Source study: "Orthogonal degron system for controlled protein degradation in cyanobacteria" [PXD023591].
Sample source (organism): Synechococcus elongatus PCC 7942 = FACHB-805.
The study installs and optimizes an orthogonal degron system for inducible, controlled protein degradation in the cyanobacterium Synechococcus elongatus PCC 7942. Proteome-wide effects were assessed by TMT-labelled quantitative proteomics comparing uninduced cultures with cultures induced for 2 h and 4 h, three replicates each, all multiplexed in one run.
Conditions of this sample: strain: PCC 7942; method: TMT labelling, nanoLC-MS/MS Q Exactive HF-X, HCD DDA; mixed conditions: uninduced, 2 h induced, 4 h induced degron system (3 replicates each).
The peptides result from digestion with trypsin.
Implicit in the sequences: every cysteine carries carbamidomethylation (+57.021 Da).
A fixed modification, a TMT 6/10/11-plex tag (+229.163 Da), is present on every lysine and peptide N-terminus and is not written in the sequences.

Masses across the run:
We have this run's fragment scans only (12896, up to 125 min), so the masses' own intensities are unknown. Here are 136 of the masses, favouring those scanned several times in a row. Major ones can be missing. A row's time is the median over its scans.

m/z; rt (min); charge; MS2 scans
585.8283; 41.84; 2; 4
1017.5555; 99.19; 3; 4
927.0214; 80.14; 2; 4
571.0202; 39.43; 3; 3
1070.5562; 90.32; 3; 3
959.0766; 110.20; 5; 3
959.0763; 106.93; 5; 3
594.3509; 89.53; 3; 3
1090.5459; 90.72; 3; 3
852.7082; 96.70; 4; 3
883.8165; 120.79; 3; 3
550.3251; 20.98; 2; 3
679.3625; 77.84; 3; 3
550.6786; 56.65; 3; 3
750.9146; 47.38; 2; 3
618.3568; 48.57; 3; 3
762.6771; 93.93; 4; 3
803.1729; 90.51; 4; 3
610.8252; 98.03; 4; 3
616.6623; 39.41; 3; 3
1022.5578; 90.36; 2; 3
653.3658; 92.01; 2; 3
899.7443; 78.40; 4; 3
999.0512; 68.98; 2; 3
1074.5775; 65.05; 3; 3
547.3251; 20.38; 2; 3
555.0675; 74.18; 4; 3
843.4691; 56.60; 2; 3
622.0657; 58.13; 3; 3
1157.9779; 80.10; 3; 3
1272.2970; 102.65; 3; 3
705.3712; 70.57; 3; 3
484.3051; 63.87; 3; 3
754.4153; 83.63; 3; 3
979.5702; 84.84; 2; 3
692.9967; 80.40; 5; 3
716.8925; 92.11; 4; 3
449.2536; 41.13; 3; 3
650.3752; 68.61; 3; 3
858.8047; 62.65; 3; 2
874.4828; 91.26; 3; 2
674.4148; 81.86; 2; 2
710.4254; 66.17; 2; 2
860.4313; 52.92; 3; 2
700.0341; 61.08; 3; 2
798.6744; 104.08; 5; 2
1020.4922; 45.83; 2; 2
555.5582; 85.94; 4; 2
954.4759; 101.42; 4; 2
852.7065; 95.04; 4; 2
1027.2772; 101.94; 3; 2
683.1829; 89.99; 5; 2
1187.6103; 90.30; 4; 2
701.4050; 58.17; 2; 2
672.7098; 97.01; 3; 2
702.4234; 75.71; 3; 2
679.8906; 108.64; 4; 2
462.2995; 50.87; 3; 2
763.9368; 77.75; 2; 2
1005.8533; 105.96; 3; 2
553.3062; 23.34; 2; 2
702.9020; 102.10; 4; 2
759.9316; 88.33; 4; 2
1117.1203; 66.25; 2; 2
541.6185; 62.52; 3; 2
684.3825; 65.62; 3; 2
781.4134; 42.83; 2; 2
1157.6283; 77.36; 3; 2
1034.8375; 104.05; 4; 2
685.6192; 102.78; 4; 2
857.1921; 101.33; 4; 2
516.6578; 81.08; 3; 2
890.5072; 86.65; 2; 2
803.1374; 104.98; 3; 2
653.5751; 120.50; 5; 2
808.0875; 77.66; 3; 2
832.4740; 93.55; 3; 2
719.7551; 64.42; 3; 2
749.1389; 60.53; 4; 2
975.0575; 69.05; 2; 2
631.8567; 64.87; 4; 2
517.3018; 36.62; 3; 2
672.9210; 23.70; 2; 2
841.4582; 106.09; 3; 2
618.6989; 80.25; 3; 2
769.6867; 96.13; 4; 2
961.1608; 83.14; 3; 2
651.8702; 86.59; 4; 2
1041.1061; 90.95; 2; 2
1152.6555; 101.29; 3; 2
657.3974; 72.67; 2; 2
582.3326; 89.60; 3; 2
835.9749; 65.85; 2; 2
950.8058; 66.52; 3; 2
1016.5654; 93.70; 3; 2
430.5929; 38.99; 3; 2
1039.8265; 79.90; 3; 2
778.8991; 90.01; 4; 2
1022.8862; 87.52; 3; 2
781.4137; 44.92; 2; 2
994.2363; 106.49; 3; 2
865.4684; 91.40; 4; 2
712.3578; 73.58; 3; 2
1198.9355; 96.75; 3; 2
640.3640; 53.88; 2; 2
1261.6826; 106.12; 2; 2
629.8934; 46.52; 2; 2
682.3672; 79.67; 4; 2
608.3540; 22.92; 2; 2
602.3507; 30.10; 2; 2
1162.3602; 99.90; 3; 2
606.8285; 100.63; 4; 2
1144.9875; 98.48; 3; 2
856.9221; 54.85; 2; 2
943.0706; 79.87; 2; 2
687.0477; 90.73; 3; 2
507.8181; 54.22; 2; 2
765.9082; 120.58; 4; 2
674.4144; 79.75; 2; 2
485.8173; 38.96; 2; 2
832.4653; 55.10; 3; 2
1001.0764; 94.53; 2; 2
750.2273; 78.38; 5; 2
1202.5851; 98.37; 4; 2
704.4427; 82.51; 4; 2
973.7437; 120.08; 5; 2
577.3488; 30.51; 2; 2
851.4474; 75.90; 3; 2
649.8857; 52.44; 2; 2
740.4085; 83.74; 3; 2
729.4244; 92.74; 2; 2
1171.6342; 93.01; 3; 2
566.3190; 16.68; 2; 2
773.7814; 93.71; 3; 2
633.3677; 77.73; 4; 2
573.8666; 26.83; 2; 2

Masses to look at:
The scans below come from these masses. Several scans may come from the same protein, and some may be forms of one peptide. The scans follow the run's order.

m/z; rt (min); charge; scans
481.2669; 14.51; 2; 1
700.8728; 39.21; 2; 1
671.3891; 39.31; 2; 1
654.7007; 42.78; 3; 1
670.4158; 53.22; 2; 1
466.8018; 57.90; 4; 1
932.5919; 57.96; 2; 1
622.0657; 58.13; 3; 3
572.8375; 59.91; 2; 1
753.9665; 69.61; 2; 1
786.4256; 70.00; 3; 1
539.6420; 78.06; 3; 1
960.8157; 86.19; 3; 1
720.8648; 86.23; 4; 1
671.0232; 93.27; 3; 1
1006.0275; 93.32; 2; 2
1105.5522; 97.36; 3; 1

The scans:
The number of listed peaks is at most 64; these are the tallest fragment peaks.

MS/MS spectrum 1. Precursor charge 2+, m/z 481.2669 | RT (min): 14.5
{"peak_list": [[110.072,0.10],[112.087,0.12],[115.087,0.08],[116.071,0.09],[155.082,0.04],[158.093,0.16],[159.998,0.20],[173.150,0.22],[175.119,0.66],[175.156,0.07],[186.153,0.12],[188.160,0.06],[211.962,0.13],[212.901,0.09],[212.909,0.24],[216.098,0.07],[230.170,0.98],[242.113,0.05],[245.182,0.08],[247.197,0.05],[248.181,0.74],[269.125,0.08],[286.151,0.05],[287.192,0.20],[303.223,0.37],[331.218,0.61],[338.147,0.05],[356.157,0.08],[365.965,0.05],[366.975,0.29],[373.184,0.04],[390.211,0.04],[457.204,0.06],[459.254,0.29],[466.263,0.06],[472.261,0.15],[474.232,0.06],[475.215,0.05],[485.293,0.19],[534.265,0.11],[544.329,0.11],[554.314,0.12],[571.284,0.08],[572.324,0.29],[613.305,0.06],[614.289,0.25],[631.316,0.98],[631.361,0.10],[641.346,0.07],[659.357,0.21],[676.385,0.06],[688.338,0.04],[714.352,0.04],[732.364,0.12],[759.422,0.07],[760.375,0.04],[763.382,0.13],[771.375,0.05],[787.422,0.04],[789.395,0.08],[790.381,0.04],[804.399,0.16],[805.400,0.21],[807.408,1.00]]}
Peak annotations: 175.119 = y1 +R | 390.211 = y3 +SQ | 534.265 = y5 +GS | 631.316 = y6 +P | 331.218 = b1 +T | 485.293 = b3 +PG | 572.324 = b4 +S | 659.357 = b5 +S | 787.422 = b6 +Q | 158.093 = y1-17 | 286.151 = y2-17 | 373.184 = y3-17 | 613.305 = y6-18 | 614.289 = y6-17 | 554.314 = b4-18 | 641.346 = b5-18 | 303.223 = a1 | 544.329 = a4 | 631.361 = a5 | 759.422 = a6 | 472.261 = p-18(2+) | 242.113 = internal PGS | 457.204 = internal PGSSQ | 112.087 = imm(R-17) | 230.170 = cleaved tag
Interpretation: TPGSSQR
Match confidence: very high
Source protein: Glucose-6-phosphate 1-dehydrogenase (zwf, P29686)

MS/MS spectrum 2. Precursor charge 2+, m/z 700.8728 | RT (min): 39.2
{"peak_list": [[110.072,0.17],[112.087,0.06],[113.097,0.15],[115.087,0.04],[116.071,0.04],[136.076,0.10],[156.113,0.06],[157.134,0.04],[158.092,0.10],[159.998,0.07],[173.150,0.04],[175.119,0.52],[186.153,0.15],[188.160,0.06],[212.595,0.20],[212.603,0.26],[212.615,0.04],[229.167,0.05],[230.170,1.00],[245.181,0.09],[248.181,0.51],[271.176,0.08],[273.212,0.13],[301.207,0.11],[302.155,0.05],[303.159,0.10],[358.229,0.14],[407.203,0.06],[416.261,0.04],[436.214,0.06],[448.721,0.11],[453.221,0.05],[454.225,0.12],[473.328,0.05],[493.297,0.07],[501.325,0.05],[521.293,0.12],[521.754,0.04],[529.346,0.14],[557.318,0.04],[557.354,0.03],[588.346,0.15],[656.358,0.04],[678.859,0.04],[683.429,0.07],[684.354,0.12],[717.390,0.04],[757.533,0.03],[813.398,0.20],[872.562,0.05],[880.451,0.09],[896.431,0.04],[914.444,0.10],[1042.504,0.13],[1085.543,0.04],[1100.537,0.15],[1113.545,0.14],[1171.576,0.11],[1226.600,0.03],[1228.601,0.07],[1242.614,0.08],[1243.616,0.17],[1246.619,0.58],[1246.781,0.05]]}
Peak annotations: 175.119 = y1 +R | 416.261 = y4 +GAL | 588.346 = y6 +TA | 717.390 = y7 +E | 880.451 = y8 +Y | 1100.537 = y10 +GY | 301.207 = b1 +A | 358.229 = b2 +G | 521.293 = b3 +Y | 684.354 = b4 +Y | 813.398 = b5 +E | 914.444 = b6 +T | 1042.504 = b8 +AG | 1113.545 = b9 +A | 158.092 = y1-17 | 271.176 = y2-17 | 896.431 = b6-18 | 273.212 = a1 | 493.297 = a3 | 656.358 = a4 | 1085.543 = a9 | 112.087 = imm(R-17) | 136.076 = imm(Y) | 230.170 = cleaved tag
Interpretation: AGYYETAGALR
Match confidence: very high
Source protein: Glucose-6-phosphate 1-dehydrogenase (zwf, P29686)

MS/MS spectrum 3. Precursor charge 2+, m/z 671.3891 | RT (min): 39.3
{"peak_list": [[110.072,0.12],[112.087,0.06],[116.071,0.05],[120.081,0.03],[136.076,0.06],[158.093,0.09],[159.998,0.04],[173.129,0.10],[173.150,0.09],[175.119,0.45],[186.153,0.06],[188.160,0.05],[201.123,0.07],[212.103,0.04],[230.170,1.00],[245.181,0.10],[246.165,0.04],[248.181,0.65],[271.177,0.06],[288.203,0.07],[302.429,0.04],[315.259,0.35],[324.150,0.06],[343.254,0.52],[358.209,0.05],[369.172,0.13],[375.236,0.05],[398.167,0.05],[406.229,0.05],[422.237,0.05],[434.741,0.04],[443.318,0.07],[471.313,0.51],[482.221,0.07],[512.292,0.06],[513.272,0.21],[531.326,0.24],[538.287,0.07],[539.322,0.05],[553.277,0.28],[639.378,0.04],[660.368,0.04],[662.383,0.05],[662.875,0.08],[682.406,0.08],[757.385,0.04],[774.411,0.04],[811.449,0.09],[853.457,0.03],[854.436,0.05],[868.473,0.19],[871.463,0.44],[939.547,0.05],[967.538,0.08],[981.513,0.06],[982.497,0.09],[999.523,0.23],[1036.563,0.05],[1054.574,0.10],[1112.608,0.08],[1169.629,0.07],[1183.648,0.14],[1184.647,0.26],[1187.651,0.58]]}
Peak annotations: 175.119 = y1 +R | 288.203 = y2 +L | 375.236 = y3 +S | 531.326 = y5 +GV | 660.368 = y6 +E | 774.411 = y7 +N | 871.463 = y8 +P | 999.523 = y9 +Q | 343.254 = b1 +I | 471.313 = b2 +Q | 682.406 = b4 +PN | 811.449 = b5 +E | 868.473 = b6 +G | 967.538 = b7 +V | 1054.574 = b8 +S | 158.093 = y1-17 | 271.177 = y2-17 | 358.209 = y3-17 | 757.385 = y7-17 | 853.457 = y8-18 | 854.436 = y8-17 | 981.513 = y9-18 | 982.497 = y9-17 | 1036.563 = b8-18 | 315.259 = a1 | 443.318 = a2 | 939.547 = a7 | 662.383 = p-18(2+) | 662.875 = p-17(2+) | 173.129 = internal SL-28 | 201.123 = internal SL | 212.103 = internal PN | 398.167 = internal PNEG | 112.087 = imm(R-17) | 230.170 = cleaved tag
Interpretation: IQPNEGVSLR
Match confidence: very high
Source protein: Glucose-6-phosphate 1-dehydrogenase (zwf, P29686)

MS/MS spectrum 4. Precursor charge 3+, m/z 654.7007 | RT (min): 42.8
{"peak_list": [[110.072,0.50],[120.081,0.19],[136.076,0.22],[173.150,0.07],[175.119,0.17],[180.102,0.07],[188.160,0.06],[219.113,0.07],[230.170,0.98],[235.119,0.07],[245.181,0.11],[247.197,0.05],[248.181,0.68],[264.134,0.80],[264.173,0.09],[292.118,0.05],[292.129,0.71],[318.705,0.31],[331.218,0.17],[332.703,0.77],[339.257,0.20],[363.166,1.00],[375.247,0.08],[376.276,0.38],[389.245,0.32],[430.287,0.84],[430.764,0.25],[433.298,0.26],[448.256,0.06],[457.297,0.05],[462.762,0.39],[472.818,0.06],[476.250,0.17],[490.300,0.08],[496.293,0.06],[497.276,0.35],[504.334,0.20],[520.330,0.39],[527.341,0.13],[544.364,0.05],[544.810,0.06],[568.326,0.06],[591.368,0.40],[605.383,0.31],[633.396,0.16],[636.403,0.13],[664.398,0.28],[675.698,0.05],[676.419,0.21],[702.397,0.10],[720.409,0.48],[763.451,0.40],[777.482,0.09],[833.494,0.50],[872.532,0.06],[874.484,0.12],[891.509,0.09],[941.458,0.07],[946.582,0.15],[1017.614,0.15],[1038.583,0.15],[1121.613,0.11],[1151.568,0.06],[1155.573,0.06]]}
Peak annotations: 376.276 = y1 +K | 504.334 = y2 +Q | 605.383 = y3 +T | 676.419 = y4 +A | 763.451 = y5 +S | 891.509 = y6 +Q | 1038.583 = y7 +F | 331.218 = b1 +T | 430.287 = b2 +V | 527.341 = b3 +P | 664.398 = b4 +H | 332.703 = b4(2+) | 777.482 = b5 +L | 389.245 = b5(2+) | 462.762 = b6(2+) +M[+15.9949] | 874.484 = y6-17 | 1121.613 = y8-64 | 636.403 = a4 | 363.166 = internal FQS | 110.072 = imm(H) | 120.081 = imm(F) | 230.170 = cleaved tag
Interpretation: TVPHLM[+15.9949]FQSATQK
Match confidence: very high
Source protein: Glucose-6-phosphate 1-dehydrogenase (zwf, P29686)

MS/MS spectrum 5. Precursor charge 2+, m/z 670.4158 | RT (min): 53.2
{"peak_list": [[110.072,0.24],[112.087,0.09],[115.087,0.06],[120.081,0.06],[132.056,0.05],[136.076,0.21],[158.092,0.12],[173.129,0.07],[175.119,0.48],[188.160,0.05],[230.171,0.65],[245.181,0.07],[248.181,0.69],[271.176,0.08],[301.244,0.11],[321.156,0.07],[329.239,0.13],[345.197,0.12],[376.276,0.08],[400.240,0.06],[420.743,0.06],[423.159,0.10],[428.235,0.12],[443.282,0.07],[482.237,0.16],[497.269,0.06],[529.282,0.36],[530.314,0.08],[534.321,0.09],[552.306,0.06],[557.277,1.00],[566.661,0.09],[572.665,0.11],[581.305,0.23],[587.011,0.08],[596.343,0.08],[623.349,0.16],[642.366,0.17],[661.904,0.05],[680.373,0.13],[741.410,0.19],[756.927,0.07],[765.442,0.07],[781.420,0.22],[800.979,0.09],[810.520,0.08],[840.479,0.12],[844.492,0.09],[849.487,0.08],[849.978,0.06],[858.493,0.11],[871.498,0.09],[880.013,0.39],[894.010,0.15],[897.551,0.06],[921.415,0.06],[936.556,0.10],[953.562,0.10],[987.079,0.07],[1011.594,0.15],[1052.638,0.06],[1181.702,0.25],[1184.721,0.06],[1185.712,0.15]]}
Peak annotations: 175.119 = y1 +R | 810.520 = y7 | 897.551 = y8 +S | 1011.594 = y9 +N | 329.239 = b1 +V | 443.282 = b2 +N | 530.314 = b3 +S | 741.410 = b5 +PN | 840.479 = b6 +V | 953.562 = b7 +L | 1052.638 = b8 +V | 158.092 = y1-17 | 271.176 = y2-17 | 301.244 = a1 | 661.904 = p-17(2+) | 112.087 = imm(R-17) | 230.171 = cleaved tag
Interpretation: VNSPNVLVLR
Match confidence: very high
Source protein: Glucose-6-phosphate 1-dehydrogenase (zwf, P29686)

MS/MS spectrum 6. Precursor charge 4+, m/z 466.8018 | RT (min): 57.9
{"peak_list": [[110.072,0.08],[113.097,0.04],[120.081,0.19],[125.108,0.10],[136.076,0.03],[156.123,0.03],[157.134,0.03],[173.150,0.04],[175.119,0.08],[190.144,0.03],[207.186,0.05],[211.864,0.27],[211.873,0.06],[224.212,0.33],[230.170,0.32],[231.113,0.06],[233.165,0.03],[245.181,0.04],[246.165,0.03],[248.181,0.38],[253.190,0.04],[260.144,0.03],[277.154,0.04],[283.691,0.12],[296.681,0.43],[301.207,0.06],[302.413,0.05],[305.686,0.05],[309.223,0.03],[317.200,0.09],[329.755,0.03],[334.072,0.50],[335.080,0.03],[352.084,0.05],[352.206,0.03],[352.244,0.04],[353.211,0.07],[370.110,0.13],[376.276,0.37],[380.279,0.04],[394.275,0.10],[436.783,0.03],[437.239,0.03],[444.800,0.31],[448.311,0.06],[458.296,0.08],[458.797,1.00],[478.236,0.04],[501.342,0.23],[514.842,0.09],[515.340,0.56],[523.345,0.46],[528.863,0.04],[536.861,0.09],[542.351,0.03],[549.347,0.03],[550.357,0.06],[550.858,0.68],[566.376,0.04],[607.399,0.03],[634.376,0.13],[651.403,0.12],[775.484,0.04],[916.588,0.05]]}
Peak annotations: 376.276 = y1 +K | 523.345 = y2 +F | 651.403 = y3 +Q | 394.275 = b3(2+) +KVT | 916.588 = b4 +E | 458.797 = b4(2+) | 515.340 = b5(2+) +I | 550.858 = b6(2+) +A | 607.399 = b7(2+) +I | 634.376 = y3-17 | 120.081 = imm(F) | 230.170 = cleaved tag
Interpretation: KVTEIAIQFK
Match confidence: very high
Source protein: Glucose-6-phosphate 1-dehydrogenase (zwf, P29686)

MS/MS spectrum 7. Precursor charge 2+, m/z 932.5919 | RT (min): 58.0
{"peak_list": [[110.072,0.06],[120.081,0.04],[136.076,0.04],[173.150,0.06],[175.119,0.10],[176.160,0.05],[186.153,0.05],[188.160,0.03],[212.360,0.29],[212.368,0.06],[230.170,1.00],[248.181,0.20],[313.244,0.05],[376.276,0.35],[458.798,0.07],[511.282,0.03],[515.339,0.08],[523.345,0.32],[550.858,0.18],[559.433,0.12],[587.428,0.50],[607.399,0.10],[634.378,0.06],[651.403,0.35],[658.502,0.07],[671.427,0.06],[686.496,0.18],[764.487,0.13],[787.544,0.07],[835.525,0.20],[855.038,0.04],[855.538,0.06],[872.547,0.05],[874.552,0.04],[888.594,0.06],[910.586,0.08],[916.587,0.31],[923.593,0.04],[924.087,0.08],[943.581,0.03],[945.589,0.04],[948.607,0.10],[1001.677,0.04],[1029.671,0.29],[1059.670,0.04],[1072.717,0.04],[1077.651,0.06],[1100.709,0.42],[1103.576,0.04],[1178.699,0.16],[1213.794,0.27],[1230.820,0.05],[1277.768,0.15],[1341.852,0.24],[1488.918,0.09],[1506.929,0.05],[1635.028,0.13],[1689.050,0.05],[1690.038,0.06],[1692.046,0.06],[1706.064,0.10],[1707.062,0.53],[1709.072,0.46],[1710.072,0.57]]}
The same neutral mass as scan 6, at another charge and at about the same time. Recurring here: that scan's b4, b5(2+), b6(2+), b7(2+), y1, y2 and y3.
Peak annotations: 376.276 = y1 +K | 523.345 = y2 +F | 651.403 = y3 +Q | 764.487 = y4 +I | 835.525 = y5 +A | 948.607 = y6 +I | 1077.651 = y7 +E | 1178.699 = y8 +T | 1277.768 = y9 +V | 587.428 = b1 +K | 686.496 = b2 +V | 787.544 = b3 +T | 916.587 = b4 +E | 1029.671 = b5 +I | 515.339 = b5(2+) | 1100.709 = b6 +A | 550.858 = b6(2+) | 1213.794 = b7 +I | 607.399 = b7(2+) | 1341.852 = b8 +Q | 671.427 = b8(2+) | 1488.918 = b9 +F | 634.378 = y3-17 | 559.433 = a1 | 658.502 = a2 | 888.594 = a4 | 1001.677 = a5 | 1072.717 = a6 | 923.593 = p-18(2+) | 924.087 = p-17(2+) | 120.081 = imm(F) | 230.170 = cleaved tag
Interpretation: KVTEIAIQFK
Match confidence: very high
Source protein: Glucose-6-phosphate 1-dehydrogenase (zwf, P29686)

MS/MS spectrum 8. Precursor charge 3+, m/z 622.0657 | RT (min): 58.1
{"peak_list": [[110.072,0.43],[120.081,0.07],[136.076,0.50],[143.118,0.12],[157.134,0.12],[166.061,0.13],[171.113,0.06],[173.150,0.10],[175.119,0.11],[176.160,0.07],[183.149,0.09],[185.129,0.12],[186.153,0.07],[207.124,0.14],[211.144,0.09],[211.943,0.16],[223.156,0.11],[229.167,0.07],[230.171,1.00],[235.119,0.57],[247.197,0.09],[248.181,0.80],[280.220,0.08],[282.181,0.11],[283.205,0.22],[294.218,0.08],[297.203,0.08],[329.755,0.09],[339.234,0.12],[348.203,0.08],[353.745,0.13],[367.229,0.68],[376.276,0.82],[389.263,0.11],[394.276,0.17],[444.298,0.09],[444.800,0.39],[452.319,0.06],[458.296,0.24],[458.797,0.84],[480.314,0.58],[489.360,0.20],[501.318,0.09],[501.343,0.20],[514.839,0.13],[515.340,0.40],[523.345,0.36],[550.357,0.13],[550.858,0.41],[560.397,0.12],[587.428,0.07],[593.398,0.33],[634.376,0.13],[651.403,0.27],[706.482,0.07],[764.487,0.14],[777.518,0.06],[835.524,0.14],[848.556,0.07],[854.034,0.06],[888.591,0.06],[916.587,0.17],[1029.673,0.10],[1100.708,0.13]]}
The same neutral mass as scan 6, at another charge and at about the same time. Shared peaks include scan 6's b3(2+), b4, b4(2+), b5(2+), b6(2+), y1, y2 and y3.
Peak annotations: 376.276 = y1 +K | 523.345 = y2 +F | 651.403 = y3 +Q | 764.487 = y4 +I | 835.524 = y5 +A | 587.428 = b1 +K | 294.218 = b1(2+) | 394.276 = b3(2+) +VT | 916.587 = b4 +E | 458.797 = b4(2+) | 1029.673 = b5 +I | 515.340 = b5(2+) | 1100.708 = b6 +A | 550.858 = b6(2+) | 634.376 = y3-17 | 888.591 = a4 | 120.081 = imm(F) | 230.171 = cleaved tag
Interpretation: KVTEIAIQFK
Match confidence: very high
Source protein: Glucose-6-phosphate 1-dehydrogenase (zwf, P29686)

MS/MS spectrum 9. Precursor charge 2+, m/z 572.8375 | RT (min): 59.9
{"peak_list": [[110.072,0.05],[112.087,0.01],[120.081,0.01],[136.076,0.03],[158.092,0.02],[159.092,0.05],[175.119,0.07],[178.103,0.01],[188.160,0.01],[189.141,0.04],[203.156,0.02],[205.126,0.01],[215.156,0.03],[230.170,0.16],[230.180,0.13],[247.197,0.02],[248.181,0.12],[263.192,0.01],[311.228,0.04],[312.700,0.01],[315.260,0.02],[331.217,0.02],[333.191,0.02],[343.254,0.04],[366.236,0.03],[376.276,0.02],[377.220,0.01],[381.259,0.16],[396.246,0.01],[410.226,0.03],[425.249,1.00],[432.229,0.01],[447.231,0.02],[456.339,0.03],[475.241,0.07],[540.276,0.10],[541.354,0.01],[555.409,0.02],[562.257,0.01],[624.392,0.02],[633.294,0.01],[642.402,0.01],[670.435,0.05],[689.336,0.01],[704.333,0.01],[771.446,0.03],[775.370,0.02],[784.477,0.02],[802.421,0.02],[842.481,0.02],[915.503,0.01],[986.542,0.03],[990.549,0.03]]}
Peak annotations: 175.119 = y1 +R | 475.241 = y3 +NW | 689.336 = y5 +VD | 802.421 = y6 +L | 343.254 = b1 +L | 456.339 = b2 +L | 555.409 = b3 +V | 670.435 = b4 +D | 784.477 = b5 +N | 158.092 = y1-17 | 315.260 = a1 | 112.087 = imm(R-17) | 159.092 = imm(W) | 230.170 = cleaved tag
Interpretation: LLVDNWR
Match confidence: high
Source protein: Glucose-6-phosphate 1-dehydrogenase (zwf, P29686)

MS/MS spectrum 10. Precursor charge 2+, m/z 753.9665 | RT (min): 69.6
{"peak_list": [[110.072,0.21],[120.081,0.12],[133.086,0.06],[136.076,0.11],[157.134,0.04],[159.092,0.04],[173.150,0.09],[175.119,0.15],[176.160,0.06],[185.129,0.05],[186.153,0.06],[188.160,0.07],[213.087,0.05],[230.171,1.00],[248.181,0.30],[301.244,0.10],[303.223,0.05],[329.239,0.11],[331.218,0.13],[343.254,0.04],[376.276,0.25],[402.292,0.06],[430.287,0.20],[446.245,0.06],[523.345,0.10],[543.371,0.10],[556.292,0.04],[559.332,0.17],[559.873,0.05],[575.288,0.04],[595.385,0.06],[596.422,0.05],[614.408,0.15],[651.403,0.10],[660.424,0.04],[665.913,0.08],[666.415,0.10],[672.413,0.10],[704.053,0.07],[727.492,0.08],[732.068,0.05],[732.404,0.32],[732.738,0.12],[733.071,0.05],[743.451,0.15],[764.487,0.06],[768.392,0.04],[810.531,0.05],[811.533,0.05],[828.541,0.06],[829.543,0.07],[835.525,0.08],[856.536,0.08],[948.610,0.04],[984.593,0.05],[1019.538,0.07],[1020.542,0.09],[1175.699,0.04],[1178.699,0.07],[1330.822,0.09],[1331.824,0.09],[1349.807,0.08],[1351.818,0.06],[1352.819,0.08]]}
Relative to scan 7, this peptide measures about 357.25 Da lighter. The peaks in common include that scan's y1, y2, y3, y4, y5, y6 and y8. Moved by the same mass: scan 7's b2 to 329.239 (b1 here), b3 to 430.287 (b2 here), b4 to 559.332 (b3 here), b5 to 672.413 (b4 here), b6 to 743.451 (b5 here).
Peak annotations: 376.276 = y1 +K | 523.345 = y2 +F | 651.403 = y3 +Q | 764.487 = y4 +I | 835.525 = y5 +A | 948.610 = y6 +I | 1178.699 = y8 +TE | 329.239 = b1 +V | 430.287 = b2 +T | 559.332 = b3 +E | 672.413 = b4 +I | 743.451 = b5 +A | 856.536 = b6 +I | 984.593 = b7 +Q | 301.244 = a1 | 402.292 = a2 | 120.081 = imm(F) | 230.171 = cleaved tag
Interpretation: VTEIAIQFK
Match confidence: very high
Source protein: Glucose-6-phosphate 1-dehydrogenase (zwf, P29686)
Probable co-eluting peptide: TVIALTVPDAEALKK, 3+, precursor 752.81. Ions: 543.371 = b3 | 614.408 = b4 | 727.492 = b5 | 828.541 = b6

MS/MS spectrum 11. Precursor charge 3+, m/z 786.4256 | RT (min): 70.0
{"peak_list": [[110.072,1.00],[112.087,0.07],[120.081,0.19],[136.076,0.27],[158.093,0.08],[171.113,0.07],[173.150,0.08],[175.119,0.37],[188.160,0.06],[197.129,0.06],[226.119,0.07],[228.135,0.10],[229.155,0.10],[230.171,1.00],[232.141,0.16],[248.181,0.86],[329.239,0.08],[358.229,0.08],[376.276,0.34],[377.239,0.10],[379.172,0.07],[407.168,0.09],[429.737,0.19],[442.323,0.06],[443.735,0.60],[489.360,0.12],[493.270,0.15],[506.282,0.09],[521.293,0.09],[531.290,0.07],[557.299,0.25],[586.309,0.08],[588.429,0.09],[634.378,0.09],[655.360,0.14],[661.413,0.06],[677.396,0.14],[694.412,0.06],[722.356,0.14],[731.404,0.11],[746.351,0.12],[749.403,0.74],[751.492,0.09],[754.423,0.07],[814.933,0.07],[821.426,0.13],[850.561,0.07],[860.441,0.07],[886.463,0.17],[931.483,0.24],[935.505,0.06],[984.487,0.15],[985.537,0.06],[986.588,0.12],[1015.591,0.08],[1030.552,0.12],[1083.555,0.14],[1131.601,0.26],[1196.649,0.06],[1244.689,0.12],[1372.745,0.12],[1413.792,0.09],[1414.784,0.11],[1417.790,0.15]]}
Peak annotations: 175.119 = y1 +R | 232.141 = y2 +G | 531.290 = y5 +GLE | 731.404 = y7 +TV | 860.441 = y8 +E | 931.483 = y9 +A | 1030.552 = y10 +V | 1131.601 = y11 +T | 1244.689 = y12 +I | 1372.745 = y13 +Q | 358.229 = b1 +Q | 521.293 = b2 +Y | 634.378 = b3 +I | 749.403 = b4 +D | 886.463 = b5 +H | 443.735 = b5(2+) | 985.537 = b6 +V | 493.270 = b6(2+) | 557.299 = b7(2+) +Q | 158.093 = y1-17 | 655.360 = b9-18(2+) | 171.113 = internal VA | 228.135 = internal VQ | 110.072 = imm(H) | 112.087 = imm(R-17) | 136.076 = imm(Y) | 230.171 = cleaved tag
Interpretation: QYIDHVQITVAETVGLEGR
Match confidence: very high
Source protein: Glucose-6-phosphate 1-dehydrogenase (zwf, P29686)

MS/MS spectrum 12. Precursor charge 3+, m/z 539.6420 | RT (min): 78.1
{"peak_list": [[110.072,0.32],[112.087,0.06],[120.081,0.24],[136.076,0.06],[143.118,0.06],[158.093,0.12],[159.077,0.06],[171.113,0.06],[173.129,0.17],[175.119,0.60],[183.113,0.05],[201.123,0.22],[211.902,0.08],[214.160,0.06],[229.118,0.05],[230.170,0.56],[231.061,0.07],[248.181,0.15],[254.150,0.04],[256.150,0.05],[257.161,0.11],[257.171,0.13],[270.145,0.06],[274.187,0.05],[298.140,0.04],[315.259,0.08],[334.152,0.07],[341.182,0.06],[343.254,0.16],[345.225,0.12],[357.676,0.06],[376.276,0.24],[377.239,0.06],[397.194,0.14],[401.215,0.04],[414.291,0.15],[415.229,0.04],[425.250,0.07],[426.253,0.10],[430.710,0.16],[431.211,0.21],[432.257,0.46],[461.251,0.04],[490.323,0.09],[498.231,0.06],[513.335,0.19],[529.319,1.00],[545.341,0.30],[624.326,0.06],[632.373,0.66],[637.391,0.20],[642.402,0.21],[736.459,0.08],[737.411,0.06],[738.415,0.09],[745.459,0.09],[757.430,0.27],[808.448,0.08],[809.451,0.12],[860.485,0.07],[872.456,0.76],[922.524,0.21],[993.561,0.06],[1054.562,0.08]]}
Peak annotations: 175.119 = y1 +R | 274.187 = y2 +V | 345.225 = y3 +A | 432.257 = y4 +S | 545.341 = y5 +L | 632.373 = y6 +S | 745.459 = y7 +L | 860.485 = y8 +D | 343.254 = b1 +L | 414.291 = b2 +A | 529.319 = b3 +D | 642.402 = b4 +I | 757.430 = b5 +D | 872.456 = b6 +D | 158.093 = y1-17 | 257.161 = y2-17 | 415.229 = y4-17 | 1054.562 = b8-18 | 315.259 = a1 | 143.118 = internal AV-28 | 159.077 = internal SA | 171.113 = internal AV | 173.129 = internal LS-28 | 183.113 = internal LS-18 | 201.123 = internal LS | 229.118 = internal DI | 231.061 = internal DD | 112.087 = imm(R-17) | 230.170 = cleaved tag
Interpretation: LADIDDLSLSAVR
Match confidence: very high
Source protein: Glucose-6-phosphate 1-dehydrogenase (zwf, P29686)
Probable co-eluting peptide: FLFVADAIHK, 3+, precursor 540.33. Ions: 376.276 = y1 | 490.323 = b2 | 513.335 = y2 | 637.391 = b3 | 736.459 = b4 | 922.524 = b6 | 993.561 = b7

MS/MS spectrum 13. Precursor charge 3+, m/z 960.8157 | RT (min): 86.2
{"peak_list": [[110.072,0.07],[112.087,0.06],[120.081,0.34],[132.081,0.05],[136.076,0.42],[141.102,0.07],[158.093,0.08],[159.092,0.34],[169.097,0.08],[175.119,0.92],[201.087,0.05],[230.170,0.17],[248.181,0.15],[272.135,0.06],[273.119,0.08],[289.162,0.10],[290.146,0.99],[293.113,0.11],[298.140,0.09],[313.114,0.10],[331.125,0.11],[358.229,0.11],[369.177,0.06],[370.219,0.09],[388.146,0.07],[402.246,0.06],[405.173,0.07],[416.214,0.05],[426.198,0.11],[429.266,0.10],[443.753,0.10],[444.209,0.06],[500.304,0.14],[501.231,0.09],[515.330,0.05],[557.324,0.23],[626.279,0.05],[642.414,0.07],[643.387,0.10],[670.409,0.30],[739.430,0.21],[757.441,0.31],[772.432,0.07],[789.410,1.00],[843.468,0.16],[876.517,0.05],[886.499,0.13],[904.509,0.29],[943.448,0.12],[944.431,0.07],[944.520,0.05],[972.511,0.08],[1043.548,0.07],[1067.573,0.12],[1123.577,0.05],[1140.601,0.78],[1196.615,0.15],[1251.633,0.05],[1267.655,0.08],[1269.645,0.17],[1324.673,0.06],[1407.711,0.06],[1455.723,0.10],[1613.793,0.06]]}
Peak annotations: 175.119 = y1 +R | 289.162 = y2 +N | 402.246 = y3 +I | 515.330 = y4 +L | 643.387 = y5 +Q | 772.432 = y6 +E | 843.468 = y7 +A | 972.511 = y8 +E | 1043.548 = y9 +A | 1140.601 = y10 +P | 1269.645 = y11 +E | 1455.723 = y12 +W | 1613.793 = y14 +GT | 358.229 = b1 +Q | 429.266 = b2 +A | 500.304 = b3 +A | 557.324 = b4 +G | 670.409 = b5 +I | 757.441 = b6 +S | 904.509 = b7 +F | 1067.573 = b8 +Y | 1196.615 = b9 +E | 1267.655 = b10 +A | 1324.673 = b11 +G | 158.093 = y1-17 | 272.135 = y2-17 | 1123.577 = y10-17 | 1251.633 = y11-18 | 739.430 = b6-18 | 886.499 = b7-18 | 1407.711 = b12-18 | 642.414 = a5 | 876.517 = a7 | 141.102 = internal PA-28 | 169.097 = internal PA | 201.087 = internal EA | 293.113 = internal YE | 298.140 = internal EPA | 369.177 = internal PAEA | 626.279 = internal PAEAEQ | 112.087 = imm(R-17) | 120.081 = imm(F) | 136.076 = imm(Y) | 159.092 = imm(W) | 230.170 = cleaved tag
Interpretation: QAAGISFYEAGTWEPAEAEQLINR
Match confidence: very high
Source protein: Glucose-6-phosphate 1-dehydrogenase (zwf, P29686)

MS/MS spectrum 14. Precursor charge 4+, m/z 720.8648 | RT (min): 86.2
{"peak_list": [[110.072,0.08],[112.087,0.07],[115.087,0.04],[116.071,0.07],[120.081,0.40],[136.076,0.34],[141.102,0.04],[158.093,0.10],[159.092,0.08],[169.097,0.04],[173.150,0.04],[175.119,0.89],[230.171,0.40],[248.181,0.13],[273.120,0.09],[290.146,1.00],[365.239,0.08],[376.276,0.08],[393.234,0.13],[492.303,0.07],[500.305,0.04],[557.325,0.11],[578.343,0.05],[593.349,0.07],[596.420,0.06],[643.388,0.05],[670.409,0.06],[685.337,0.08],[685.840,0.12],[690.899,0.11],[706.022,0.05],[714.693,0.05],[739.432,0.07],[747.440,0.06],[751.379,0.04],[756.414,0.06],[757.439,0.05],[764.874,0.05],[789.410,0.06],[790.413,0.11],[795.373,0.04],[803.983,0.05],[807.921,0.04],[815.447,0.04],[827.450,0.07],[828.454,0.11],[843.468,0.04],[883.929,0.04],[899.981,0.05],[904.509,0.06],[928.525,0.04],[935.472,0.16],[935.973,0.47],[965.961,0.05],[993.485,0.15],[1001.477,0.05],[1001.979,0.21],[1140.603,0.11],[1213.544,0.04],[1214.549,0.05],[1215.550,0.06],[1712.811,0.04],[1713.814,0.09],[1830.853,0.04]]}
The same neutral mass as scan 13, at another charge and at about the same time. Recurring here: scan 13's b4, b5, b6, b7, y1, y5, y7 and y10.
Peak annotations: 175.119 = y1 +R | 643.388 = y5 | 843.468 = y7 +AE | 1140.603 = y10 +PAE | 500.305 = b3 +QAA | 557.325 = b4 +G | 670.409 = b5 +I | 757.439 = b6 +S | 904.509 = b7 +F | 158.093 = y1-17 | 739.432 = b6-18 | 112.087 = imm(R-17) | 120.081 = imm(F) | 136.076 = imm(Y) | 159.092 = imm(W) | 230.171 = cleaved tag
Interpretation: QAAGISFYEAGTWEPAEAEQLINR
Match confidence: high
Source protein: Glucose-6-phosphate 1-dehydrogenase (zwf, P29686)

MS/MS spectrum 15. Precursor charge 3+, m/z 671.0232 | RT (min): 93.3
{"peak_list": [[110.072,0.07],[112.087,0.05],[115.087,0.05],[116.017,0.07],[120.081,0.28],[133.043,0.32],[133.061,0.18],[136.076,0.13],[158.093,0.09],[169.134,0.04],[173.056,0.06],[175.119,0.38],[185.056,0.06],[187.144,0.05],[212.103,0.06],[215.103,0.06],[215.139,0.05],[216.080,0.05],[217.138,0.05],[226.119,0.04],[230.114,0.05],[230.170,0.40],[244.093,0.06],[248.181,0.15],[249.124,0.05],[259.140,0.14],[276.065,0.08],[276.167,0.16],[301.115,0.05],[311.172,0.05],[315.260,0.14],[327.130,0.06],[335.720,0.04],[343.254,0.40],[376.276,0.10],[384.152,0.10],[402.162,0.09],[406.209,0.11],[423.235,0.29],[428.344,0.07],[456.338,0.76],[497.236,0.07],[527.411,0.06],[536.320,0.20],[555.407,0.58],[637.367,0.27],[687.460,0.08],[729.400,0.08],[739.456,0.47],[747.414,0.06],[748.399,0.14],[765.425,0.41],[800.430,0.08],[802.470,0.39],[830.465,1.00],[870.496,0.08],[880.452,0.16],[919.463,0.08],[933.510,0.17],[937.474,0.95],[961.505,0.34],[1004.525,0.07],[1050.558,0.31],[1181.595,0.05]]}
Peak annotations: 175.119 = y1 +R | 276.167 = y2 +T | 423.235 = y3 +F | 536.320 = y4 +L | 637.367 = y5 +T | 765.425 = y6 +Q | 880.452 = y7 +D | 937.474 = y8 +G | 1050.558 = y9 +L | 1181.595 = y10 +M | 343.254 = b1 +L | 456.338 = b2 +L | 555.407 = b3 +V | 830.465 = b5 +DC | 961.505 = b6 +M | 158.093 = y1-17 | 259.140 = y2-17 | 406.209 = y3-17 | 747.414 = y6-18 | 748.399 = y6-17 | 919.463 = y8-18 | 315.260 = a1 | 428.344 = a2 | 527.411 = a3 | 802.470 = a5 | 933.510 = a6 | 173.056 = internal GD | 187.144 = internal TL-28 | 212.103 = internal QT-18 | 215.103 = internal VD | 215.139 = internal TL | 230.114 = internal QT | 244.093 = internal DQ | 249.124 = internal FT | 276.065 = internal DC | 301.115 = internal GDQ | 402.162 = internal GDQT | 112.087 = imm(R-17) | 120.081 = imm(F) | 133.043 = imm(C(cam)) | 230.170 = cleaved tag
Interpretation: LLVDCMLGDQTLFTR
Match confidence: very high
Source protein: Glucose-6-phosphate 1-dehydrogenase (zwf, P29686)

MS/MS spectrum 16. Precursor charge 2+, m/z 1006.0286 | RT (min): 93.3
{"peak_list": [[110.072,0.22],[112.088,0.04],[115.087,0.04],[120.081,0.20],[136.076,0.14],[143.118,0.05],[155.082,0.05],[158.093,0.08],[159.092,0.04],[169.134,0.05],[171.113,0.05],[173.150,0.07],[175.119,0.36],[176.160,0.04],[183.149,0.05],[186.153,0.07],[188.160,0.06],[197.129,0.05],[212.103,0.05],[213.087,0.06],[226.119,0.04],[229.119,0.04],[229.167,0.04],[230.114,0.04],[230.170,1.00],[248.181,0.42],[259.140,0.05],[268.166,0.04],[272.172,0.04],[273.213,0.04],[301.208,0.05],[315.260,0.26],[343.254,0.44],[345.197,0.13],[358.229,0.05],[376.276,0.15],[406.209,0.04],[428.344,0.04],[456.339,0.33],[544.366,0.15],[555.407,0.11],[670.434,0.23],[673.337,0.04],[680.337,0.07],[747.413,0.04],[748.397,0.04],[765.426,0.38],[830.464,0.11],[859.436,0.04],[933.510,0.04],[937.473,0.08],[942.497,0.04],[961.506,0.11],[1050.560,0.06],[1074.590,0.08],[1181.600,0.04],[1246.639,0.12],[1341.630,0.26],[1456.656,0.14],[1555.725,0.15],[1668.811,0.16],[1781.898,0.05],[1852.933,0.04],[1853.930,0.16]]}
Same neutral mass as scan 15, in a different charge state and at about the same time. Shared peaks include that scan's b3, b5, b6, y1, y6, y8, y9 and y10.
Peak annotations: 175.119 = y1 +R | 765.426 = y6 | 937.473 = y8 +GD | 1050.560 = y9 +L | 1181.600 = y10 +M | 1341.630 = y11 +C | 1456.656 = y12 +D | 1555.725 = y13 +V | 1668.811 = y14 +L | 343.254 = b1 +L | 456.339 = b2 +L | 555.407 = b3 +V | 670.434 = b4 +D | 830.464 = b5 +C | 961.506 = b6 +M | 1074.590 = b7 +L | 1246.639 = b9 +GD | 158.093 = y1-17 | 259.140 = y2-17 | 406.209 = y3-17 | 747.413 = y6-18 | 748.397 = y6-17 | 315.260 = a1 | 428.344 = a2 | 933.510 = a6 | 143.118 = internal LG-28 | 171.113 = internal LG | 212.103 = internal QT-18 | 230.114 = internal QT | 112.088 = imm(R-17) | 120.081 = imm(F) | 230.170 = cleaved tag
Interpretation: LLVDCMLGDQTLFTR
Match confidence: very high
Source protein: Glucose-6-phosphate 1-dehydrogenase (zwf, P29686)

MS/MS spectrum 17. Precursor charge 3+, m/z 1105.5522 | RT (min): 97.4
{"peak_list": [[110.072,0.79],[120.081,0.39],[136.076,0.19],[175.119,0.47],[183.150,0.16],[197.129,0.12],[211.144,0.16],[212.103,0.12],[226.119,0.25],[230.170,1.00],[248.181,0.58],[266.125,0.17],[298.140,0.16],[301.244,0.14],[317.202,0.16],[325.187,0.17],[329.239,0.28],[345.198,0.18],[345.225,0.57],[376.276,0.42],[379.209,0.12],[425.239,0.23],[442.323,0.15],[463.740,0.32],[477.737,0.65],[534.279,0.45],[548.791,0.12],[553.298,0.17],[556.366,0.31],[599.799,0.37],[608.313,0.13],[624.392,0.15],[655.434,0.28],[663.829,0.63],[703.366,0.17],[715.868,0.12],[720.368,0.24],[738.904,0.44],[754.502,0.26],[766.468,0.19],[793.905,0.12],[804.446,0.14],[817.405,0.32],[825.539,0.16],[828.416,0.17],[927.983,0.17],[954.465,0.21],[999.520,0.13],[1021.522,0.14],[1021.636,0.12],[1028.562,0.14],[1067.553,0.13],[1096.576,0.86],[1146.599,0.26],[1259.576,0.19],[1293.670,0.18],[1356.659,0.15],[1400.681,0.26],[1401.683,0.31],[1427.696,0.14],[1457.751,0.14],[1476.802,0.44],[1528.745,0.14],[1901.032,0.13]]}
Peak annotations: 175.119 = y1 +R | 345.225 = y3 +GI | 999.520 = y10 | 1096.576 = y11 +P | 548.791 = y11(2+) | 1356.659 = y13 +ME | 1427.696 = y14 +A | 1528.745 = y15 +T | 345.198 = b1 +D | 703.366 = b4 +MVQ | 817.405 = b5 +N | 954.465 = b6 +H | 477.737 = b6(2+) | 1067.553 = b7 +L | 534.279 = b7(2+) | 599.799 = b8(2+) +M | 663.829 = b9(2+) +Q | 720.368 = b10(2+) +L | 793.905 = b11(2+) +F | 828.416 = b12-18(2+) | 317.202 = a1 | 212.103 = internal PN | 110.072 = imm(H) | 120.081 = imm(F) | 230.170 = cleaved tag
Interpretation: DMVQNHLMQLFSLTAMEPPNSLGADGIR
Match confidence: very high
Source protein: Glucose-6-phosphate 1-dehydrogenase (zwf, P29686)
Probable co-eluting peptide: VLNVVATAADFDAAFTK, 2+, precursor 1106.12. Ions: 376.276 = y1 | 442.323 = b2 | 556.366 = b3 | 624.392 = y3 | 655.434 = b4 | 754.502 = b5 | 766.468 = y5 | 825.539 = b6 | 1028.562 = y7 | 1457.751 = y12

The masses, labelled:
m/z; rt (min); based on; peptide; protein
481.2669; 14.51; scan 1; TPGSSQR; zwf
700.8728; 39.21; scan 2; AGYYETAGALR; zwf
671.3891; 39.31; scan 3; IQPNEGVSLR; zwf
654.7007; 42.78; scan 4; TVPHLM[+15.9949]FQSATQK; zwf
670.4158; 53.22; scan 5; VNSPNVLVLR; zwf
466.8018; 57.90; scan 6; KVTEIAIQFK; zwf
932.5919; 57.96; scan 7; KVTEIAIQFK; zwf
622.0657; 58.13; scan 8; KVTEIAIQFK; zwf
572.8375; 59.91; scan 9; LLVDNWR; zwf
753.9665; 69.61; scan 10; VTEIAIQFK; zwf
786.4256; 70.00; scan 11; QYIDHVQITVAETVGLEGR; zwf
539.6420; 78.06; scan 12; LADIDDLSLSAVR; zwf
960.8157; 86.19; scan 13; QAAGISFYEAGTWEPAEAEQLINR; zwf
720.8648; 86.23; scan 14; QAAGISFYEAGTWEPAEAEQLINR; zwf
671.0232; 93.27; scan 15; LLVDCMLGDQTLFTR; zwf
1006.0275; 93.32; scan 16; LLVDCMLGDQTLFTR; zwf
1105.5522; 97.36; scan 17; DMVQNHLMQLFSLTAMEPPNSLGADGIR; zwf

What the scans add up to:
- Scans 1, 2, 3, 4, 5, 6, 7, 8, 9, 10, 11, 12, 13, 14, 15, 16 and 17: 13 peptides of Glucose-6-phosphate 1-dehydrogenase (zwf, P29686). These scans cover residues 225-282, 294-306, 342-348, 365-407, 412-418, 443-457 and 480-503 of its 511 residues.